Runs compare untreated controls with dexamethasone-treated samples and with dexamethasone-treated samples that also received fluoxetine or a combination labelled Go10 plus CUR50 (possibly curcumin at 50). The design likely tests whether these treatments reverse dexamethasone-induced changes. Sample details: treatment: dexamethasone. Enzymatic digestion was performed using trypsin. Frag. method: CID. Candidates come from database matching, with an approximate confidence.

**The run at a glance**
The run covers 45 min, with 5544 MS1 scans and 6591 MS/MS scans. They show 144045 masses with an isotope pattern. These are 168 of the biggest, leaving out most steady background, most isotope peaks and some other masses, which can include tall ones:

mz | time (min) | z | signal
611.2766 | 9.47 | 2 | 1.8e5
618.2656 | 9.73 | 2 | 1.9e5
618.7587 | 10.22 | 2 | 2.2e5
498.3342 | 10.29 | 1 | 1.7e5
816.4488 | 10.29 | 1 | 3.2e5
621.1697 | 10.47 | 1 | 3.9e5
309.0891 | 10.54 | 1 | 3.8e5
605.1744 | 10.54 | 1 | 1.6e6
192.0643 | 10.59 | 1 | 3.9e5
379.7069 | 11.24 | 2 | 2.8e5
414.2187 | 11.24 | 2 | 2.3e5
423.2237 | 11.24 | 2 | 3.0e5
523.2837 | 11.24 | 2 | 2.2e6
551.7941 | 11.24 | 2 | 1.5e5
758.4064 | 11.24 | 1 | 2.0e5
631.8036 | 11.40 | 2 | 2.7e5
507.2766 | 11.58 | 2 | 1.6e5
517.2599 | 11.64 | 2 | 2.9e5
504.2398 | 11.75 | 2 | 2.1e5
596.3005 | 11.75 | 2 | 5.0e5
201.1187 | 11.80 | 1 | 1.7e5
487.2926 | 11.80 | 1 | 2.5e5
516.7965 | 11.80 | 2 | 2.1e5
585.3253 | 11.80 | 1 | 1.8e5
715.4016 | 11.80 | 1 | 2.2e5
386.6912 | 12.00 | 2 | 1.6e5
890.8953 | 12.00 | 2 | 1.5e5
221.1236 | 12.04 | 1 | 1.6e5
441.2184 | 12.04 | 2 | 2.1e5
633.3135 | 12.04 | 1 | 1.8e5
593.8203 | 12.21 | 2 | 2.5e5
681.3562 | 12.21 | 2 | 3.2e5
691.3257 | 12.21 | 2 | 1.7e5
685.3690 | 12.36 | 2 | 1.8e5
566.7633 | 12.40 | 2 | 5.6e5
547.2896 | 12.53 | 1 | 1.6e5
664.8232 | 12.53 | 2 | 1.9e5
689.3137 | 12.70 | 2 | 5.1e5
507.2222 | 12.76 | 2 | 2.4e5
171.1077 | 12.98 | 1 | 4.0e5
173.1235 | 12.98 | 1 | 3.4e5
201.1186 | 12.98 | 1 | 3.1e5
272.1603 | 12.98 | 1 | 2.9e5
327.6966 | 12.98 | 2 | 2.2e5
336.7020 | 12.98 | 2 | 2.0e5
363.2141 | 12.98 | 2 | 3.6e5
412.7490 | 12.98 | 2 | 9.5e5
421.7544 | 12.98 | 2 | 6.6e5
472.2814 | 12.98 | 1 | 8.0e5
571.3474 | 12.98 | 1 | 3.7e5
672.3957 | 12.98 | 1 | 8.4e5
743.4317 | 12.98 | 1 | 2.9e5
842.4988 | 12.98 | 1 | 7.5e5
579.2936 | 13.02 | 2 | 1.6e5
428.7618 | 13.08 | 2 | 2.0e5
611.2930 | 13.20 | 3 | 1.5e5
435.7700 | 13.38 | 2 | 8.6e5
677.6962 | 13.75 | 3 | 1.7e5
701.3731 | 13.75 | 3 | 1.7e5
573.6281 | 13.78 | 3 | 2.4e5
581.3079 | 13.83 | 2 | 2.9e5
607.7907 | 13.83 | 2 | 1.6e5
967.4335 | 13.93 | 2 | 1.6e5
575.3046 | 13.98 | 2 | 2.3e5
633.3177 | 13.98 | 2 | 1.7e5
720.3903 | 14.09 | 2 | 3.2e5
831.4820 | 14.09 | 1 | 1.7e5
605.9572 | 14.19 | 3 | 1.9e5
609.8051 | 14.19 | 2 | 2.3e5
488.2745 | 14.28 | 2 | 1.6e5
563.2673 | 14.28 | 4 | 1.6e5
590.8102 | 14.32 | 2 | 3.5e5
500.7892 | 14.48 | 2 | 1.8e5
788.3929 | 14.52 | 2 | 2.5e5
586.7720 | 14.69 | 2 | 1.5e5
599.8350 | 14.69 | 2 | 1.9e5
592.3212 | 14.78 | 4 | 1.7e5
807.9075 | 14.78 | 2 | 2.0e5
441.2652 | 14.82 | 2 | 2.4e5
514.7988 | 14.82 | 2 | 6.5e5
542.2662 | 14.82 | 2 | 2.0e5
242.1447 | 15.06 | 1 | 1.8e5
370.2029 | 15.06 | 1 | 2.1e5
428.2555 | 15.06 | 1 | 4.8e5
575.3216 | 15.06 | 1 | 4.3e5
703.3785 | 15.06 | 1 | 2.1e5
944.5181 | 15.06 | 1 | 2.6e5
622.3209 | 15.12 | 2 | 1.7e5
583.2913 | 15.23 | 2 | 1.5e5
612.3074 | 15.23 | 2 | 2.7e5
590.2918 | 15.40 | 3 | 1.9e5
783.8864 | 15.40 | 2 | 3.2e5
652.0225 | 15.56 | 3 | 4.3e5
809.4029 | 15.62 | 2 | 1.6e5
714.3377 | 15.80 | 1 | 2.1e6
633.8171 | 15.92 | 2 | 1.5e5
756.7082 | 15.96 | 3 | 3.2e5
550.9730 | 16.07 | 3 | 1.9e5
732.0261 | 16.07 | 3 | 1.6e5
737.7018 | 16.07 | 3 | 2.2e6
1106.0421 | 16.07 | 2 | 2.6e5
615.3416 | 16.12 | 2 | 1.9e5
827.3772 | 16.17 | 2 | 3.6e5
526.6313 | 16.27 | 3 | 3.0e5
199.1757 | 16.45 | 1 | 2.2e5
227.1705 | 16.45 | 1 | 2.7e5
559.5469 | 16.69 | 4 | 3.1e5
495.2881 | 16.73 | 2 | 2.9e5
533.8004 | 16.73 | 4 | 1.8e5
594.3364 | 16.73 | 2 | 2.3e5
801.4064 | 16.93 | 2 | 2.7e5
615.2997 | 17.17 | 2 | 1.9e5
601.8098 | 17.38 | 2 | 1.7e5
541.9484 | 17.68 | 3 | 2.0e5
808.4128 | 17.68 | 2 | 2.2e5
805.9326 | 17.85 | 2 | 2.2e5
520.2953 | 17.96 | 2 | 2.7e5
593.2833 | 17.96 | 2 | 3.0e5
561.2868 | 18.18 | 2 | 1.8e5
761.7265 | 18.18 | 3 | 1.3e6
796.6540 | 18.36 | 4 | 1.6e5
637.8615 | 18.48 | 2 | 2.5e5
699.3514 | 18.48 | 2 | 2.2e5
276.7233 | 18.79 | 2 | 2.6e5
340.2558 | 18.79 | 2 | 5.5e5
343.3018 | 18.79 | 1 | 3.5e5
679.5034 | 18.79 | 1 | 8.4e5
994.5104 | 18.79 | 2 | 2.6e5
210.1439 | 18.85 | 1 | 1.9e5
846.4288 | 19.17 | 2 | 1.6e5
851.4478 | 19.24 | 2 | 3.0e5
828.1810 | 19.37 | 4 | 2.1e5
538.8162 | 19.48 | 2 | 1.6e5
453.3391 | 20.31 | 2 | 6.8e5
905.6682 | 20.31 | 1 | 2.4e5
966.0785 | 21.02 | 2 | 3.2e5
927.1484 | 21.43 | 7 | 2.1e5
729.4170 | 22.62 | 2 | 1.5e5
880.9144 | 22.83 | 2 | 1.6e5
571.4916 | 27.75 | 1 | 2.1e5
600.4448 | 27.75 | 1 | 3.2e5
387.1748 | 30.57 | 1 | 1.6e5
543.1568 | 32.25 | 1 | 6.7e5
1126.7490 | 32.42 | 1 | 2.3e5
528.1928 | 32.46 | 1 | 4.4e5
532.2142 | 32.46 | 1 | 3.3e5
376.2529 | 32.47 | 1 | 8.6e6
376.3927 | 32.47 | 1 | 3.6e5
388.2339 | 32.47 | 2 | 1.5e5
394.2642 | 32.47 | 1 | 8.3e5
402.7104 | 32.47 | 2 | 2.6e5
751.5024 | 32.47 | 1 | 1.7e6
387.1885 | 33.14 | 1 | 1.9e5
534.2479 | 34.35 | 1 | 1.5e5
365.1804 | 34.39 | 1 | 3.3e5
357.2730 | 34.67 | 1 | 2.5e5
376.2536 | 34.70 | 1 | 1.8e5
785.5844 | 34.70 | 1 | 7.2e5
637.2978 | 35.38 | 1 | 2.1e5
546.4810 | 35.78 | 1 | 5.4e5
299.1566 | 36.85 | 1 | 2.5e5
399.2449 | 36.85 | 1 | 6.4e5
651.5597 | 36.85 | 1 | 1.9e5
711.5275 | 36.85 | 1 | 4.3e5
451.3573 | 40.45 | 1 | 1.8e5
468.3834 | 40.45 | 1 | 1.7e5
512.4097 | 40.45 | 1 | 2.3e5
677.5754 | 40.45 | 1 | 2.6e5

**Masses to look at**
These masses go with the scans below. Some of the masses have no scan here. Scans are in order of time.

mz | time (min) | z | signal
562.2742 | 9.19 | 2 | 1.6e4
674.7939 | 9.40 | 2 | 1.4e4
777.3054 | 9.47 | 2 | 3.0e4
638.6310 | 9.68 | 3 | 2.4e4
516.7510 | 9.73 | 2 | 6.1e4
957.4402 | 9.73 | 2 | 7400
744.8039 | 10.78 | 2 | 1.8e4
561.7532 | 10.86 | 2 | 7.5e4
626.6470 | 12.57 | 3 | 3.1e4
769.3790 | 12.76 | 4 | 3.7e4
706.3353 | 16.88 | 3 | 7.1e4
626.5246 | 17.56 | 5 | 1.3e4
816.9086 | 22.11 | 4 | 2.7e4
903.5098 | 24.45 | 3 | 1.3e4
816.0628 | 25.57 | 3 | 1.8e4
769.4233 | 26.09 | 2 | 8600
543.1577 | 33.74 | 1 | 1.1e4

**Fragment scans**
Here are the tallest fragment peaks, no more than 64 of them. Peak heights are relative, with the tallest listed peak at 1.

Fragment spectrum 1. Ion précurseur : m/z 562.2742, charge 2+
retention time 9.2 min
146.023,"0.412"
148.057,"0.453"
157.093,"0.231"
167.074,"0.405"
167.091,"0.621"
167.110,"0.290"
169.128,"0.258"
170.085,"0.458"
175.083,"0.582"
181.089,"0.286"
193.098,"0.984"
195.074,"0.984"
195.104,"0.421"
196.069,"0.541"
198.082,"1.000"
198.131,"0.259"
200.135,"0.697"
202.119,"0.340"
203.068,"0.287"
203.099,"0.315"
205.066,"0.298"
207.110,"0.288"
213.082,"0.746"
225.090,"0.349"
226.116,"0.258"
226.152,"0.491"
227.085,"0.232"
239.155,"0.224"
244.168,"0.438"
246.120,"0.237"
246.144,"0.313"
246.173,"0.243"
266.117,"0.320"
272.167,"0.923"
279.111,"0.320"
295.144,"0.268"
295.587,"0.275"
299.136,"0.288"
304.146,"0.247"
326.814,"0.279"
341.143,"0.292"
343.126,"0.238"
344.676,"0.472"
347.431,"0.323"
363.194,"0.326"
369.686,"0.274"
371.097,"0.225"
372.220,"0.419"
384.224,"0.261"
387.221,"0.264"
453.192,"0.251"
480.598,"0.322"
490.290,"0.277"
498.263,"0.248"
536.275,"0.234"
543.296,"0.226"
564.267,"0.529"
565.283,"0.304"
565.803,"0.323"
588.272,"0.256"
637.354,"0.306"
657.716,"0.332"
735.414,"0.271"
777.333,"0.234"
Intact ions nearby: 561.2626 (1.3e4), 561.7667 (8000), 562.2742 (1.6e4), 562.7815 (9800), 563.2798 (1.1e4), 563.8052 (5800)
Suggested sequence: TNC[+71.0371]PPPAPQK
Confidence: low, 60%
Other candidates: nothing close
Marked peaks:
| m/z | ion |
|---|---|
| 372.22 | y3 |
| 637.35 | y6 |
| 198.08 | b2-H2O |

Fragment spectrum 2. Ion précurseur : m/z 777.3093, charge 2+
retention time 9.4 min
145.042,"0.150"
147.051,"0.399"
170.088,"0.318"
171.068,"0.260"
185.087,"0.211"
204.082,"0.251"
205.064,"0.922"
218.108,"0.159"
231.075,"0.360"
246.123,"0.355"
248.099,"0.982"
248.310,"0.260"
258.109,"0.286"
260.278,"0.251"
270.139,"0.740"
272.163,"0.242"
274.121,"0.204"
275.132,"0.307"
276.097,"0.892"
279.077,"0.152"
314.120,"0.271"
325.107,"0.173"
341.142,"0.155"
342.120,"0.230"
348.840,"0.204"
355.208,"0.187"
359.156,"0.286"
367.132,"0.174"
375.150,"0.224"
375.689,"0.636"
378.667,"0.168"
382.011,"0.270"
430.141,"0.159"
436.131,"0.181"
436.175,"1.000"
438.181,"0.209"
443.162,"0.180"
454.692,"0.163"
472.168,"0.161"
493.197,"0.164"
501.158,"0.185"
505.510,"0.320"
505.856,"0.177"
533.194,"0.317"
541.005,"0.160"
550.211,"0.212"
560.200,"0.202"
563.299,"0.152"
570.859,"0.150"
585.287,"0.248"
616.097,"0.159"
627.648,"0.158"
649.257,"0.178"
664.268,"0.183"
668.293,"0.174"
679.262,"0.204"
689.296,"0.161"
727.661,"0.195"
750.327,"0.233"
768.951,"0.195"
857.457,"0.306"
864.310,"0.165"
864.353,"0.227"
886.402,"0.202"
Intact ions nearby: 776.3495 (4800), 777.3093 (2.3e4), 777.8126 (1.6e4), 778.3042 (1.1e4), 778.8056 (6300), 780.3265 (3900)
Suggested sequence: TC[+71.0371]VADENAENC[+71.0371]DK
Confidence: high, 90%
Other candidates: nothing close
Marked peaks:
| m/z | ion |
|---|---|
| 436.18 | y3 |
| 550.21 | y4 |
| 679.26 | y5 |
| 750.33 | y6 |
| 864.35 | y7 |
| 276.10 | b2 |
| 375.15 | b3 |
| 533.19 | y4-NH3 |
| 367.13 | y6-NH3++ |
| 248.10 | a2 |

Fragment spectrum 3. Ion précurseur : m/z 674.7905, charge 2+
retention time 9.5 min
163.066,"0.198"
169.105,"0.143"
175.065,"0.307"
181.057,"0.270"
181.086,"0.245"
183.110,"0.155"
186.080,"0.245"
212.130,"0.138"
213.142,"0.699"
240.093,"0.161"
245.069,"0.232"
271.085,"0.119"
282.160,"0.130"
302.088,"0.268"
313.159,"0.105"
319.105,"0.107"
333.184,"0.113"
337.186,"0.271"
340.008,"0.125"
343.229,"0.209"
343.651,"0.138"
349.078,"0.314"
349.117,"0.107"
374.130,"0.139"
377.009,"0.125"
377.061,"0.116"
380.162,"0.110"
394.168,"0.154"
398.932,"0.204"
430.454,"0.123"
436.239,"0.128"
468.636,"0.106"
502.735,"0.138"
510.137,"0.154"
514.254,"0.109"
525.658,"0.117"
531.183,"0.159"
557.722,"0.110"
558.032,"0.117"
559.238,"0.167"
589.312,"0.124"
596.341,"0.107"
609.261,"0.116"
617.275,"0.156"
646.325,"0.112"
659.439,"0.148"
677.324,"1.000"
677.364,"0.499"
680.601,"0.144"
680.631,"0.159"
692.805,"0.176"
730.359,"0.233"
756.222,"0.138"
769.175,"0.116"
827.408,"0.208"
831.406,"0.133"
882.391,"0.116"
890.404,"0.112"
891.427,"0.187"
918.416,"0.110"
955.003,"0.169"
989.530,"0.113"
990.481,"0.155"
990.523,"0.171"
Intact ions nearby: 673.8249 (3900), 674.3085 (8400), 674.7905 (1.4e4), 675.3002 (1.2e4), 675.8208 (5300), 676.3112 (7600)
Suggested sequence: DADESTGSGDAPVK
Confidence: high, 90%
Other candidates: nothing close
Marked peaks:
| m/z | ion |
|---|---|
| 343.23 | y3 |
| 730.36 | y8 |
| 831.41 | y9 |
| 918.42 | y10 |
| 617.28 | y13++ |
| 302.09 | b3 |

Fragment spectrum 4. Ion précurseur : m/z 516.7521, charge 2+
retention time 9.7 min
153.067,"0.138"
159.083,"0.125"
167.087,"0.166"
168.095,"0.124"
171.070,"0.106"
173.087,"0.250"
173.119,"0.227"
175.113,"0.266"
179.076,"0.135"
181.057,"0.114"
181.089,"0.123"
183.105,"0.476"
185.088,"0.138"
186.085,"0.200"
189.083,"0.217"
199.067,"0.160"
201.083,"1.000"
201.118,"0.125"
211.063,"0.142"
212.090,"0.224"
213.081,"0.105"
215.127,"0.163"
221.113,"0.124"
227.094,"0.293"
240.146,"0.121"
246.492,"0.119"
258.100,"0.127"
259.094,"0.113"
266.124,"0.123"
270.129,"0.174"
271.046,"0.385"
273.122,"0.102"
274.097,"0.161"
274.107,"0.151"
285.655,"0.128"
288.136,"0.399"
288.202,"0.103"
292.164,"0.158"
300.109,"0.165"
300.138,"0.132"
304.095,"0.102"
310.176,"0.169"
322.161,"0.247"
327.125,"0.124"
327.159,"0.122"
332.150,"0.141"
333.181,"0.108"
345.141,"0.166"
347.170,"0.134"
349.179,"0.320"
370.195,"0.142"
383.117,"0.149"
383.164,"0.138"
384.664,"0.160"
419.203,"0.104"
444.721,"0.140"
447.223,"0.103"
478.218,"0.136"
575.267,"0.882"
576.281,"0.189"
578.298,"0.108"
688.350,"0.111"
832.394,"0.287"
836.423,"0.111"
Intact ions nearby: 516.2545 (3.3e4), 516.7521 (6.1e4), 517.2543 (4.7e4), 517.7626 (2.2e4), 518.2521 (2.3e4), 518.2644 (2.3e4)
Suggested sequence: AEGSLPESSR
Confidence: very high, 99%
Other candidates: nothing close
Marked peaks:
| m/z | ion |
|---|---|
| 175.11 | y1 |
| 349.18 | y3 |
| 478.22 | y4 |
| 575.27 | y5 |
| 288.14 | y5++ |
| 688.35 | y6 |
| 832.39 | y8 |
| 201.08 | b2 |
| 258.10 | b3 |
| 345.14 | b4 |
| 332.15 | y3-NH3 |
| 327.13 | b4-H2O |
| 173.09 | a2 |
| 274.10 | EGS internal |
| 576.28 | y5 isotope |

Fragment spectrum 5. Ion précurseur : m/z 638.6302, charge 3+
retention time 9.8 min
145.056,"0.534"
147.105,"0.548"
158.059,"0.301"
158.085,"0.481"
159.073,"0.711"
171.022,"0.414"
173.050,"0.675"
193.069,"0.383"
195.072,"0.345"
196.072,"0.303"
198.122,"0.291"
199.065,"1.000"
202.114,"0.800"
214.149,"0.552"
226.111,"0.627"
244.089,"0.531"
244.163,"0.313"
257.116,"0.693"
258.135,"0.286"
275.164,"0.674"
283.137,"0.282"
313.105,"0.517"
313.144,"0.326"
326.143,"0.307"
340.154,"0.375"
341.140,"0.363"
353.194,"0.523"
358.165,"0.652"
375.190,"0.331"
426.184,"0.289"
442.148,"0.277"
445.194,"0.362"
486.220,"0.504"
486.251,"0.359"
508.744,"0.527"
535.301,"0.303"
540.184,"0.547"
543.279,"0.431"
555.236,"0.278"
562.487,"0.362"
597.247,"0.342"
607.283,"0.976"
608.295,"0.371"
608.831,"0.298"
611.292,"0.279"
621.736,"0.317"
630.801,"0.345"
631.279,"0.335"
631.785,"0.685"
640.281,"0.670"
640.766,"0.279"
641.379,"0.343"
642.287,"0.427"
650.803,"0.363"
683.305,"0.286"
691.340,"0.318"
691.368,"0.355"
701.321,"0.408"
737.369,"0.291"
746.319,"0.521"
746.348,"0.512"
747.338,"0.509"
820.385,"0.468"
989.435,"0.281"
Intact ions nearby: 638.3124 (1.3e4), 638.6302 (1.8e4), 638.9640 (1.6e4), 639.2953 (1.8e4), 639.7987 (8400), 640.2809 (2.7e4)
Suggested sequence: GAQTQQSPQGGQGNWNQK
Confidence: high, 90%
Other candidates: nothing close
Marked peaks:
| m/z | ion |
|---|---|
| 147.11 | y1 |
| 275.16 | y2 |
| 746.35 | y6 |
| 607.28 | y11++ |
| 650.80 | y12++ |
| 257.12 | b3 |
| 358.17 | b4 |
| 486.22 | b5 |
| 701.32 | b7 |
| 258.14 | y2-NH3 |
| 642.29 | y12-NH3++ |
| 820.39 | y15-H2O++ |
| 340.15 | b4-H2O |
| 341.14 | b4-NH3 |
| 597.25 | b6-NH3 |
| 683.31 | b7-H2O |
| 283.14 | PQG internal |
| 313.14 | QSP internal |
| 445.19 | TQQS internal |

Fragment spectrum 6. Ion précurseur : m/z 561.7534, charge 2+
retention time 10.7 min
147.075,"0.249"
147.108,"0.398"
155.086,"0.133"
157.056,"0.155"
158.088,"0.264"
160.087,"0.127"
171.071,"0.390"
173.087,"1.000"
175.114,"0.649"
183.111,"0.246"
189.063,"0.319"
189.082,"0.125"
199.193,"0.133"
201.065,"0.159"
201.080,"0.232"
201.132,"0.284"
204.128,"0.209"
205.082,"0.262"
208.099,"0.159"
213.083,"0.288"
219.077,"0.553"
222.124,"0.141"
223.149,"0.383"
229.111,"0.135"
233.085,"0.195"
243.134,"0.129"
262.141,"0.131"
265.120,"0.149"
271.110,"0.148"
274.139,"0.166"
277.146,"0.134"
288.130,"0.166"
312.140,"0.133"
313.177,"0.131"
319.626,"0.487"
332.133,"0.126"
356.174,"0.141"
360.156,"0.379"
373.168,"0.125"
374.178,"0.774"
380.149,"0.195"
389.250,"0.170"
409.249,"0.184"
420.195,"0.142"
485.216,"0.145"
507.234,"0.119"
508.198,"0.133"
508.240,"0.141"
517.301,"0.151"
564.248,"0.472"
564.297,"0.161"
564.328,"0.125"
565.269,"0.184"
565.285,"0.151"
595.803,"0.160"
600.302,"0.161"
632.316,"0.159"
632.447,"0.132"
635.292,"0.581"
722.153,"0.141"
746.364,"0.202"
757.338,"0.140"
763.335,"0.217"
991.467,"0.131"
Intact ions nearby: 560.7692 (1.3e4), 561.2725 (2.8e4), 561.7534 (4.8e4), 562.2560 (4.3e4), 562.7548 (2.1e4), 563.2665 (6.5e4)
Suggested sequence: MDIQAGSAC[+71.0371]R
Confidence: high, 90%
Other candidates: nothing close
Marked peaks:
| m/z | ion |
|---|---|
| 175.11 | y1 |
| 420.20 | y3 |
| 507.23 | y4 |
| 564.25 | y5 |
| 635.29 | y6 |
| 763.34 | y7 |
| 991.47 | y9 |
| 360.16 | b3 |
| 158.09 | y1-NH3 |
| 332.13 | y2-NH3 |
| 373.17 | y7-H2O++ |
| 757.34 | b8-NH3 |
| 219.08 | a2 |

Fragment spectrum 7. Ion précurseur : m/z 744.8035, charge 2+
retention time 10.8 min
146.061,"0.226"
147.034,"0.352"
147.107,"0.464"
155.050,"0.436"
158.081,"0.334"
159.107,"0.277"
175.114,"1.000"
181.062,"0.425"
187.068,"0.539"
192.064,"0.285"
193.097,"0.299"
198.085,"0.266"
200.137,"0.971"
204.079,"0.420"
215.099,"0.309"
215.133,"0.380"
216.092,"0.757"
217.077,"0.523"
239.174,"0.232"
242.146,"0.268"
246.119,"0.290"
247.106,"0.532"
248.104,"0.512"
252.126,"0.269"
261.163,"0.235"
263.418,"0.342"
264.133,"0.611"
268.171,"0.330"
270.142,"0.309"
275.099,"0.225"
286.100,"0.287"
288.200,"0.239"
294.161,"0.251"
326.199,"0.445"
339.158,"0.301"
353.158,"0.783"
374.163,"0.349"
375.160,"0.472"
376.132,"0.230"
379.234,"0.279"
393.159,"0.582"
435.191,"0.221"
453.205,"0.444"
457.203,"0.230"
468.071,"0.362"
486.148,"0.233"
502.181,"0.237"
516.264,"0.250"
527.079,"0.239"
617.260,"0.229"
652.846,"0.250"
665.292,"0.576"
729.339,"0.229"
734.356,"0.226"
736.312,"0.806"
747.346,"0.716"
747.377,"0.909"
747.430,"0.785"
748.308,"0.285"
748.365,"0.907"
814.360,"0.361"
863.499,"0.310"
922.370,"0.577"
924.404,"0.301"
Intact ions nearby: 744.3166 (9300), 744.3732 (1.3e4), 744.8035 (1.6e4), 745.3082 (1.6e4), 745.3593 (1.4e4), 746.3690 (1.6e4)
Suggested sequence: QYTC[+71.0371]GEAPDYDR
Confidence: high, 90%
Other candidates: nothing close
Marked peaks:
| m/z | ion |
|---|---|
| 175.11 | y1 |
| 453.21 | y3 |
| 665.29 | y5 |
| 736.31 | y6 |
| 922.37 | y8 |
| 393.16 | b3 |
| 435.19 | y3-H2O |
| 275.10 | b2-NH3 |
| 375.16 | b3-H2O |
| 376.13 | b3-NH3 |
| 264.13 | a2 |

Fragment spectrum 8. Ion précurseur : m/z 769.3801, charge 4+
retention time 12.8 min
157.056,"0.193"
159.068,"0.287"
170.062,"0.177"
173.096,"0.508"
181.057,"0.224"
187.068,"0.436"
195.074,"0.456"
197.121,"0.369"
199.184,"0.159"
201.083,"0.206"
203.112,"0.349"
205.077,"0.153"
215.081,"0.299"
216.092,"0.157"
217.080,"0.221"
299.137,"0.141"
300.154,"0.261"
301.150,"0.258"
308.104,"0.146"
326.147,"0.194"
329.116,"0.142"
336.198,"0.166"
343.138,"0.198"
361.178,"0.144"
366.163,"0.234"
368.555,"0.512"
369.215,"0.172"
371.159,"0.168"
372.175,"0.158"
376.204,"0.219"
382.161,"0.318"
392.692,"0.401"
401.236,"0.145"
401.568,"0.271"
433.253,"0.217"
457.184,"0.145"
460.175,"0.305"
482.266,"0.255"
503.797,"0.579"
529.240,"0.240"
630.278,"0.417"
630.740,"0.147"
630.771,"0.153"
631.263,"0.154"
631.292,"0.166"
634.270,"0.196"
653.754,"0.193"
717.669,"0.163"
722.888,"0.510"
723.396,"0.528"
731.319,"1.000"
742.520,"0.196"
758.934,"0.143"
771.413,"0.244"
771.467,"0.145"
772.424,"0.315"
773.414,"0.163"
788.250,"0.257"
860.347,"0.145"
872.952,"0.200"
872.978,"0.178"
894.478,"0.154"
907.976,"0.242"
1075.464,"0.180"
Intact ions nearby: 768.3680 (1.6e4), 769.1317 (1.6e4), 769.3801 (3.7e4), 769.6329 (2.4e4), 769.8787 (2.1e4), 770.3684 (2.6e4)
Suggested sequence: FIPRPRPAAPPPM[Oxidation]VAEAPSGGTEPGSEGER picked at isotope +1
Confidence: high, 85%
Other candidates: nothing close
Marked peaks:
| m/z | ion |
|---|---|
| 361.18 | y3 |
| 634.27 | y6 |
| 731.32 | y7 |
| 366.16 | y7++ |
| 860.35 | y8 |
| 1075.46 | y11 |
| 630.28 | y13++ |
| 503.80 | b9++ |
| 336.20 | b9+++ |
| 368.56 | b10+++ |
| 433.25 | b12+++ |
| 722.89 | b13++ |
| 482.27 | b13+++ |
| 772.42 | b14++ |
| 907.98 | b17++ |
| 529.24 | y11-H2O++ |
| 216.09 | GGT internal |
| 299.14 | PSGG internal |
| 300.15 | VAE internal |
| 630.77 | y13++ isotope |
| 631.26 | y13++ 2nd isotope |
| 723.40 | b13++ isotope |

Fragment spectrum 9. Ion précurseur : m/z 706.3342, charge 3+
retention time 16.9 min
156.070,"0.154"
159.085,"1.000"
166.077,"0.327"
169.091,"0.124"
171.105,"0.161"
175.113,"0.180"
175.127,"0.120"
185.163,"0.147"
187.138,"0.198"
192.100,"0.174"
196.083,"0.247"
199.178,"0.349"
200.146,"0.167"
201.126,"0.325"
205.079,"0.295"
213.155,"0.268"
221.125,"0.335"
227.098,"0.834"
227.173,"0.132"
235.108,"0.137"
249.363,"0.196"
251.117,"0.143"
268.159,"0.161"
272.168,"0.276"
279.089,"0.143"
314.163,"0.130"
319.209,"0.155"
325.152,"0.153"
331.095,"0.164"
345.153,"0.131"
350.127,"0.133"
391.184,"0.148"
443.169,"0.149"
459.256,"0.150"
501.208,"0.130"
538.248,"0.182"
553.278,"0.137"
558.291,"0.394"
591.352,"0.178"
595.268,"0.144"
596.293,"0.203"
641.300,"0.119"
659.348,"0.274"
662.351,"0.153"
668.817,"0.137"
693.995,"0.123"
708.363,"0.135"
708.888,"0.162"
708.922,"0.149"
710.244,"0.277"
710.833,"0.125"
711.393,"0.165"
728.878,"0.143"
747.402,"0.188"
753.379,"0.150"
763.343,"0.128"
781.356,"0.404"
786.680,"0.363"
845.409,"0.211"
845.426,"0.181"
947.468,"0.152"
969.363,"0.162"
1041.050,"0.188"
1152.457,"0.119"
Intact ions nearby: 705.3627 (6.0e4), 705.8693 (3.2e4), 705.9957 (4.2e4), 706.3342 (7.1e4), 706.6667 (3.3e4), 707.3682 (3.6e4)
Suggested sequence: HGETLGWPEYTWTPNTAR picked at isotope +1
Confidence: high, 90%
Other candidates: nothing close
Marked peaks:
| m/z | ion |
|---|---|
| 175.11 | y1 |
| 558.29 | y5 |
| 659.35 | y6 |
| 845.43 | y7 |
| 641.30 | y16+++ |
| 538.25 | b5 |
| 595.27 | b6 |
| 781.36 | b7 |
| 391.18 | b7++ |
| 763.34 | b7-H2O |
| 1152.46 | b10-H2O |

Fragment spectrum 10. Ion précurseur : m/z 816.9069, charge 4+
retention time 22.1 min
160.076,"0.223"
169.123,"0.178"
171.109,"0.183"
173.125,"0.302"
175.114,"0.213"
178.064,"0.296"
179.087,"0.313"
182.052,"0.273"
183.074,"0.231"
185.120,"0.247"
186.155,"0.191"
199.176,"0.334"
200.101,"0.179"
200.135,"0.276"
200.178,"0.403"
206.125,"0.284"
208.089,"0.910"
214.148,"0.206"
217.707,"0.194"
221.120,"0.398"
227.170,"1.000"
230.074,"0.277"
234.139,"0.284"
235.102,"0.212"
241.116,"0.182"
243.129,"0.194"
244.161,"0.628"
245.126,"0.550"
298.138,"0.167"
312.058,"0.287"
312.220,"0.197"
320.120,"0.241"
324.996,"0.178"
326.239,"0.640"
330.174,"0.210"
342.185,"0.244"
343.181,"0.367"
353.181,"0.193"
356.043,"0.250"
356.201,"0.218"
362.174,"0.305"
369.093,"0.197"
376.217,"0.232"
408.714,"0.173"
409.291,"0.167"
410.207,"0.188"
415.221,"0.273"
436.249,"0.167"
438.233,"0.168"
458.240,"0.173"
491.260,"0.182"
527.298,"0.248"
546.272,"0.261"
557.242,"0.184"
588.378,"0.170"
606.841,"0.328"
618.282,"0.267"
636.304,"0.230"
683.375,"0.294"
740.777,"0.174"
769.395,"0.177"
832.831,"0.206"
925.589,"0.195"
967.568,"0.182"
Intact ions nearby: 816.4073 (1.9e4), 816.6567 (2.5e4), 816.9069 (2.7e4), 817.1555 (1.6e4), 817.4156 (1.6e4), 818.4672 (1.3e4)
Suggested sequence: LLVVYPWTQRYFDSFGDLSSASAIMGNPK picked at isotope +2
Confidence: high, 90%
Other candidates: nothing close
Marked peaks:
| m/z | ion |
|---|---|
| 244.16 | y2 |
| 415.22 | y4 |
| 546.27 | y5 |
| 330.17 | y6++ |
| 227.17 | b2 |
| 326.24 | b3 |
| 588.38 | b5 |
| 199.18 | a2 |
| 312.22 | LVV internal |
| 320.12 | FGD internal |

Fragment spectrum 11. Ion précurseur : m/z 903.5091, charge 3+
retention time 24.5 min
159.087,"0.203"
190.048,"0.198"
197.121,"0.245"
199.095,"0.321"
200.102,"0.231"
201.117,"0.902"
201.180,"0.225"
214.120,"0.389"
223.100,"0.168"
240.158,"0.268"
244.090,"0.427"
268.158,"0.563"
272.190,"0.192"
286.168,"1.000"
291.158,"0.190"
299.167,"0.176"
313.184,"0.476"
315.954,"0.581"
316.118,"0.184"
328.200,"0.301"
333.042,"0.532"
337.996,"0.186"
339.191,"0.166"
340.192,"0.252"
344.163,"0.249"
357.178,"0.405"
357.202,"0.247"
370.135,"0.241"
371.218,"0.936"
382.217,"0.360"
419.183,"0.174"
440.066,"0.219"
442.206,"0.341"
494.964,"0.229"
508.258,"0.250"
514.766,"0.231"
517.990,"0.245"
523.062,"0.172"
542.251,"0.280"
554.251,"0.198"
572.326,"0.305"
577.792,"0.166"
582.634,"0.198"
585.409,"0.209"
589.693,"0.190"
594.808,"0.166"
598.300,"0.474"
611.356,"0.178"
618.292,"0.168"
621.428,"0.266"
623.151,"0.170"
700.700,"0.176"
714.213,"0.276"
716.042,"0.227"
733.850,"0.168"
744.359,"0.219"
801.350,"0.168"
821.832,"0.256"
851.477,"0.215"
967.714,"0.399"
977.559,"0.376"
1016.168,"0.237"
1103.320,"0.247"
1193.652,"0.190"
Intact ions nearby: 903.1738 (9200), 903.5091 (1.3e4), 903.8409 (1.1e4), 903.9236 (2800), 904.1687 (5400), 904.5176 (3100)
Suggested sequence: TALVSGVIQALPVPGLAAAYDDALLIR picked at isotope +1
Confidence: low, 55%
Other candidates: GLQGLPPPVSAGILHVARPLHTGQHR - very low, 15%
Marked peaks (top candidate):
| m/z | ion |
|---|---|
| 585.41 | y5 |
| 286.17 | b3 |
| 268.16 | b3-H2O |
| 851.48 | b9-H2O |

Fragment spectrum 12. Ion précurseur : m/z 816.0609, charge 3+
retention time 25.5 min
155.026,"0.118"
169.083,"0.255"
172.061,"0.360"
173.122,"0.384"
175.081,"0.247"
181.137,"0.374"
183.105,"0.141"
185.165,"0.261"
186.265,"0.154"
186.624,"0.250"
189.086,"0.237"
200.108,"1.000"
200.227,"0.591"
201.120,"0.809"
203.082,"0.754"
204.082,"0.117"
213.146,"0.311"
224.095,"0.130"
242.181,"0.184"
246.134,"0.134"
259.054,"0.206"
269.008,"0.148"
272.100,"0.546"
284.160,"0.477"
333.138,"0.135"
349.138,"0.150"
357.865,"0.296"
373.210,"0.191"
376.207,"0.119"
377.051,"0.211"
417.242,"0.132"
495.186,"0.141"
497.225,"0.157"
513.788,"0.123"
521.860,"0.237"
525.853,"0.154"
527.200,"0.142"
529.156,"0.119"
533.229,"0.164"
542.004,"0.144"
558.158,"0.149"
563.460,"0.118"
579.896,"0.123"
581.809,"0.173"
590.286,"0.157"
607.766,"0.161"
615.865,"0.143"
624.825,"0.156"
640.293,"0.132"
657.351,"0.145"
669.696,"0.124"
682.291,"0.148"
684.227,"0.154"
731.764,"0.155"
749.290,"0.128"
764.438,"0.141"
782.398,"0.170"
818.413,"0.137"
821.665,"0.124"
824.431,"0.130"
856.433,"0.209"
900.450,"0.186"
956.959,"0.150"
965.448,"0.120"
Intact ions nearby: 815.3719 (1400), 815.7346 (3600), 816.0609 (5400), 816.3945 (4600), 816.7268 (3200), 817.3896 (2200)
Suggested sequence: AMSIMNSFVTDIFERIAGEASR picked at isotope +1
Confidence: very low, 35%
Other candidates: AMSIMN[Deamidated]SFVTDIFERIAGEASR - very low, 25%
Marked peaks (top candidate):
| m/z | ion |
|---|---|
| 590.29 | y6 |
| 624.83 | y11++ |
| 782.40 | y14++ |
| 203.08 | b2 |
| 272.10 | b3-H2O |
| 204.08 | b2 isotope |

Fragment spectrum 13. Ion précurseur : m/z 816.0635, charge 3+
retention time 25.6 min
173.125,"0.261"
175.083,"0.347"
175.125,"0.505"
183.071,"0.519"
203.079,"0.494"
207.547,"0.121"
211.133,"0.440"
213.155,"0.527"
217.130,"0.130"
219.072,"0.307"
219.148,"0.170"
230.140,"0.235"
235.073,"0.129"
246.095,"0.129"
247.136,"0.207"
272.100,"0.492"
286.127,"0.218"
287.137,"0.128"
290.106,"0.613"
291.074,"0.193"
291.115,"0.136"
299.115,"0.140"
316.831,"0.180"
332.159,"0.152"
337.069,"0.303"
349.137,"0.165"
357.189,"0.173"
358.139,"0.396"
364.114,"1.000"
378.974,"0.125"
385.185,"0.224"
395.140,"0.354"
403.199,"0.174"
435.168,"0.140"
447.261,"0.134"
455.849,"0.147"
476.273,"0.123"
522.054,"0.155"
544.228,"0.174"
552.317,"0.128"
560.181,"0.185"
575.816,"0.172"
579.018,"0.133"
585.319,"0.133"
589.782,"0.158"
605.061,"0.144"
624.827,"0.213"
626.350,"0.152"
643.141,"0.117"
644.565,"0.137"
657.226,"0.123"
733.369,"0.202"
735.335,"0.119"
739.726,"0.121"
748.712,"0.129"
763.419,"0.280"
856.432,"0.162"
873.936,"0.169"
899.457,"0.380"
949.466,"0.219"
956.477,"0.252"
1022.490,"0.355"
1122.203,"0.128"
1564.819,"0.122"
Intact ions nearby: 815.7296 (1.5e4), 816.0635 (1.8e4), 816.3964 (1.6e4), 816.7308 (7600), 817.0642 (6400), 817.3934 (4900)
Suggested sequence: AMSIMNSFVTDIFERIAGEASR picked at isotope +1
Confidence: high, 85%
Other candidates: nothing close
Marked peaks:
| m/z | ion |
|---|---|
| 175.13 | y1 |
| 624.83 | y11++ |
| 899.46 | y16++ |
| 956.48 | y17++ |
| 203.08 | b2 |
| 290.11 | b3 |
| 403.20 | b4 |
| 735.34 | b7 |
| 287.14 | y6-NH3++ |
| 272.10 | b3-H2O |
| 385.19 | b4-H2O |
| 175.08 | a2 |
| 332.16 | MSI internal |
| 291.12 | b3 isotope |

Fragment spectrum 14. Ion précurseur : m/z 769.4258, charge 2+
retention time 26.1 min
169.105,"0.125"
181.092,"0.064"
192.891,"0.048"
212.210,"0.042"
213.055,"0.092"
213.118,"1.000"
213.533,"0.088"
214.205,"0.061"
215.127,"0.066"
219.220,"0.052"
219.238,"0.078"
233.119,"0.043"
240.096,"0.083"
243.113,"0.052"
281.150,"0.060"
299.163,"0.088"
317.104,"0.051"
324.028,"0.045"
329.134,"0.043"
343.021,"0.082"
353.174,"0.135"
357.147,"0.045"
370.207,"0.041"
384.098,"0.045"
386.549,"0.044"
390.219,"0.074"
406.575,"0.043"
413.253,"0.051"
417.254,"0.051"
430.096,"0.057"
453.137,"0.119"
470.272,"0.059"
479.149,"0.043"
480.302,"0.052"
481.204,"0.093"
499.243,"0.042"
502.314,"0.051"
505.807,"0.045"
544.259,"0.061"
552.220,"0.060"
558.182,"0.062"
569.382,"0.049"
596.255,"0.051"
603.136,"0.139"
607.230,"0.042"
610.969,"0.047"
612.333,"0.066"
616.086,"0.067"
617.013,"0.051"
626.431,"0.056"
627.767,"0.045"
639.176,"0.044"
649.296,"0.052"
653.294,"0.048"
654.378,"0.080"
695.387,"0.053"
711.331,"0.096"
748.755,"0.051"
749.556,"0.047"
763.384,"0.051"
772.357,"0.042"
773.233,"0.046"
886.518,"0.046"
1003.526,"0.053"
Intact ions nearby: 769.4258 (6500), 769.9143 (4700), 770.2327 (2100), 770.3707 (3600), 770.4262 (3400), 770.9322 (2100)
Suggested sequence: ANLAELVSELVSVPP
Confidence: high, 90%
Other candidates: nothing close
Marked peaks:
| m/z | ion |
|---|---|
| 213.12 | y2 |
| 299.16 | b3 |
| 370.21 | b4 |
| 499.24 | b5 |
| 612.33 | b6 |
| 281.15 | b3-H2O |
| 353.17 | b4-NH3 |

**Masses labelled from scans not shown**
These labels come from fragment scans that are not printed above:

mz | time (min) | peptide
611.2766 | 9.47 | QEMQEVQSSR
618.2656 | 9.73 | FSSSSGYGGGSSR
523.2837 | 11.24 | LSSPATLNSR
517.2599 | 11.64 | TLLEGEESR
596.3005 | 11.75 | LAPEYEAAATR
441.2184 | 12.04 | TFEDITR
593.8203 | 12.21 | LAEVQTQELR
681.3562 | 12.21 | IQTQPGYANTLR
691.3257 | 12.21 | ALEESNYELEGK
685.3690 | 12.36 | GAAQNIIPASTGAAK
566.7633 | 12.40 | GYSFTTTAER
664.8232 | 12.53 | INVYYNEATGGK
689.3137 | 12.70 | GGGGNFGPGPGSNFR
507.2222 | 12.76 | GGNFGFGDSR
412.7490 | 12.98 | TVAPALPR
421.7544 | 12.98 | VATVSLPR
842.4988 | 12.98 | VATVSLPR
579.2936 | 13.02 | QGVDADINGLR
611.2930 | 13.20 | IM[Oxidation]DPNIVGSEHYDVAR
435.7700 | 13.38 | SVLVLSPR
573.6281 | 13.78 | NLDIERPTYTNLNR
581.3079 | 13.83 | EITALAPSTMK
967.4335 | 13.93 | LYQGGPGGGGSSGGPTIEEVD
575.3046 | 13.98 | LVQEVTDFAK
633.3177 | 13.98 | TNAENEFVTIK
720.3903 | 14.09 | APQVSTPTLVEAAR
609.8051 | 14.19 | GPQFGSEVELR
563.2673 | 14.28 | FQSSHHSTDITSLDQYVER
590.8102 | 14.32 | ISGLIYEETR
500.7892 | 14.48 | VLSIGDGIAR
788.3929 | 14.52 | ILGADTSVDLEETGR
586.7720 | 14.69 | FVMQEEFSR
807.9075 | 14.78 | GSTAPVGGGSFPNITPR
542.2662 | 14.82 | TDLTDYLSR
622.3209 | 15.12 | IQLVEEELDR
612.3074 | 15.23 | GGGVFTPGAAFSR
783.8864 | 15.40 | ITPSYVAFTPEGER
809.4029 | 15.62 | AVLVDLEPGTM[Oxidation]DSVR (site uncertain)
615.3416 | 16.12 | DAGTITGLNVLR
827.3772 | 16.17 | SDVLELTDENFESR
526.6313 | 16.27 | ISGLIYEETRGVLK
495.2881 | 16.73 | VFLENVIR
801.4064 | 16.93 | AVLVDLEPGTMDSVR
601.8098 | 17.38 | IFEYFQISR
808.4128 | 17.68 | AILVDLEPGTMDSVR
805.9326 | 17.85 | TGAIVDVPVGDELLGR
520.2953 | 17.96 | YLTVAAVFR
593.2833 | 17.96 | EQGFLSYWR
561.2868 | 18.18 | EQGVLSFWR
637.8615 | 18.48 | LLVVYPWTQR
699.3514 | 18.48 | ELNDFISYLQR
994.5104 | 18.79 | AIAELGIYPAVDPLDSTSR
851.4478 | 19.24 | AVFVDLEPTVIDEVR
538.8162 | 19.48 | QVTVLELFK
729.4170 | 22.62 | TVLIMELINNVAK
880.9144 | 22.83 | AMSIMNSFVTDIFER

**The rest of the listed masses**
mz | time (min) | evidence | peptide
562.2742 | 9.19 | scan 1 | TNC[+71.0371]PPPAPQK (uncertain)
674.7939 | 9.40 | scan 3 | DADESTGSGDAPVK
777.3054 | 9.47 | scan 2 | TC[+71.0371]VADENAENC[+71.0371]DK
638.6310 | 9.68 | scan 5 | GAQTQQSPQGGQGNWNQK
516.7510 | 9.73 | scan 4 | AEGSLPESSR
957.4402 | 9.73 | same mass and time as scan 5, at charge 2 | GAQTQQSPQGGQGNWNQK
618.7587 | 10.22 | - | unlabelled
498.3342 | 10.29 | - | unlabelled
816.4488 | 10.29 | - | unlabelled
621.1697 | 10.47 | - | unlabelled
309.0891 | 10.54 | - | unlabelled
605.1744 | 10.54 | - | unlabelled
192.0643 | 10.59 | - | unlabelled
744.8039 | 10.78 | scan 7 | QYTC[+71.0371]GEAPDYDR
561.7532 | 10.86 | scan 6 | MDIQAGSAC[+71.0371]R
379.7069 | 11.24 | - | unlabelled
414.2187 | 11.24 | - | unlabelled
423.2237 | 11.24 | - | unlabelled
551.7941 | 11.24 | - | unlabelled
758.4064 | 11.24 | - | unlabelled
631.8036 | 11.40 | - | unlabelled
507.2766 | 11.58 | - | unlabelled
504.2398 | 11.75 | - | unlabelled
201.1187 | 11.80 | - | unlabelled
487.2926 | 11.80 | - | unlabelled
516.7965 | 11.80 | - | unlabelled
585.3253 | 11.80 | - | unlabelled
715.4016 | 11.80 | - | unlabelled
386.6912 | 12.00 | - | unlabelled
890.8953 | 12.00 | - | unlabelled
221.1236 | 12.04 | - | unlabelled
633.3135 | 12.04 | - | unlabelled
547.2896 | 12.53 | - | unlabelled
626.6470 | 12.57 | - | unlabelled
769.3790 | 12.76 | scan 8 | FIPRPRPAAPPPM[Oxidation]VAEAPSGGTEPGSEGER picked at isotope +1
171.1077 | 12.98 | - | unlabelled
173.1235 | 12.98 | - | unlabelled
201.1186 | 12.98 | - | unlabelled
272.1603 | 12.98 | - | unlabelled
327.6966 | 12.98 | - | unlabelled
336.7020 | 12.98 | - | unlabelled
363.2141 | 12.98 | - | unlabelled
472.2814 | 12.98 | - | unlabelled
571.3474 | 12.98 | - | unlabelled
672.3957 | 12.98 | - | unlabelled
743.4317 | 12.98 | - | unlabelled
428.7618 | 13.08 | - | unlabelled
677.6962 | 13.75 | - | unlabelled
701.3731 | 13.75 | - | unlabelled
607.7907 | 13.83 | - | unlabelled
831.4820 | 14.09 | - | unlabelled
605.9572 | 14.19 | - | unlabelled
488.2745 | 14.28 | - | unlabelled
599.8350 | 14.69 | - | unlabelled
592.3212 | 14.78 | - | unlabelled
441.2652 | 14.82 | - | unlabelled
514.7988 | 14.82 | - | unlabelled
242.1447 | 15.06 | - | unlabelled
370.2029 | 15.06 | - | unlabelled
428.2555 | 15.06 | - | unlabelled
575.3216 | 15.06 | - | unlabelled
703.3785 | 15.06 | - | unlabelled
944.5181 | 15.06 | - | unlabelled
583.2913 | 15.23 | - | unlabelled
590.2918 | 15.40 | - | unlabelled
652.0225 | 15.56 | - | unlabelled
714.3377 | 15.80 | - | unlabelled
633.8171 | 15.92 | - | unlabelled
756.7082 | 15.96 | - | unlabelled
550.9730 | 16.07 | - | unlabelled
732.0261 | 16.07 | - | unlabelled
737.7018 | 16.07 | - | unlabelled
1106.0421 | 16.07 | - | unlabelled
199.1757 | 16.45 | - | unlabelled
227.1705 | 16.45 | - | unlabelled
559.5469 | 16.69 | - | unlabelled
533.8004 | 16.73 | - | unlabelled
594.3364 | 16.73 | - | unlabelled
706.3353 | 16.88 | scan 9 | HGETLGWPEYTWTPNTAR picked at isotope +1
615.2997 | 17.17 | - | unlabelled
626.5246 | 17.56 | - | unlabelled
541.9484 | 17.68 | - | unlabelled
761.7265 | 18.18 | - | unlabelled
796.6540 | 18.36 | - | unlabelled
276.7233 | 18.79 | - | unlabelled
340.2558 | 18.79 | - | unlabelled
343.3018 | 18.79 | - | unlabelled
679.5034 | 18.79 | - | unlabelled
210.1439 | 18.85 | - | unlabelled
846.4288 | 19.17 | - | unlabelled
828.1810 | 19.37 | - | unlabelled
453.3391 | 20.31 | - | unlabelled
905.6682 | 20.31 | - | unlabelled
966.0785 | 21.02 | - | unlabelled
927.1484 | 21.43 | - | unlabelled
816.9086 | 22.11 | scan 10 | LLVVYPWTQRYFDSFGDLSSASAIMGNPK picked at isotope +2
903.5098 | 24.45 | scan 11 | TALVSGVIQALPVPGLAAAYDDALLIR picked at isotope +1 (uncertain)
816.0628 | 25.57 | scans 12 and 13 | AMSIMNSFVTDIFERIAGEASR picked at isotope +1
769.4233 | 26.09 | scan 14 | ANLAELVSELVSVPP
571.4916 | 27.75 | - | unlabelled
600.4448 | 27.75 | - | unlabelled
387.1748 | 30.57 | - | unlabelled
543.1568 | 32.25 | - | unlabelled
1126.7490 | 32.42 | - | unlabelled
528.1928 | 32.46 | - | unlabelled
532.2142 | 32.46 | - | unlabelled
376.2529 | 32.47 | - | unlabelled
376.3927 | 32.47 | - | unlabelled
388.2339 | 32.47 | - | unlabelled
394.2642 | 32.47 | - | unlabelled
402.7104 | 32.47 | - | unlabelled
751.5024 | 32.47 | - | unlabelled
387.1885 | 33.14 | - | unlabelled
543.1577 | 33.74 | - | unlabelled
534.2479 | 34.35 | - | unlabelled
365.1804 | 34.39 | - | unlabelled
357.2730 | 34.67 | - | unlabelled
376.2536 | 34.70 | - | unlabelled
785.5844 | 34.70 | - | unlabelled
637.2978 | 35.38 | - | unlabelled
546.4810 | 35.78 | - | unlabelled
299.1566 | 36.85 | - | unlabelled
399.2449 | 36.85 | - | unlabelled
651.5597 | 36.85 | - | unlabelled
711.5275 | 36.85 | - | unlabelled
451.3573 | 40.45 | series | probably a PEG-type polymer or detergent, one of a series with steps of C2H4O
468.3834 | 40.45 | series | probably a PEG-type polymer or detergent, one of a series with steps of C2H4O
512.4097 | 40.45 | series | probably a PEG-type polymer or detergent, one of a series with steps of C2H4O
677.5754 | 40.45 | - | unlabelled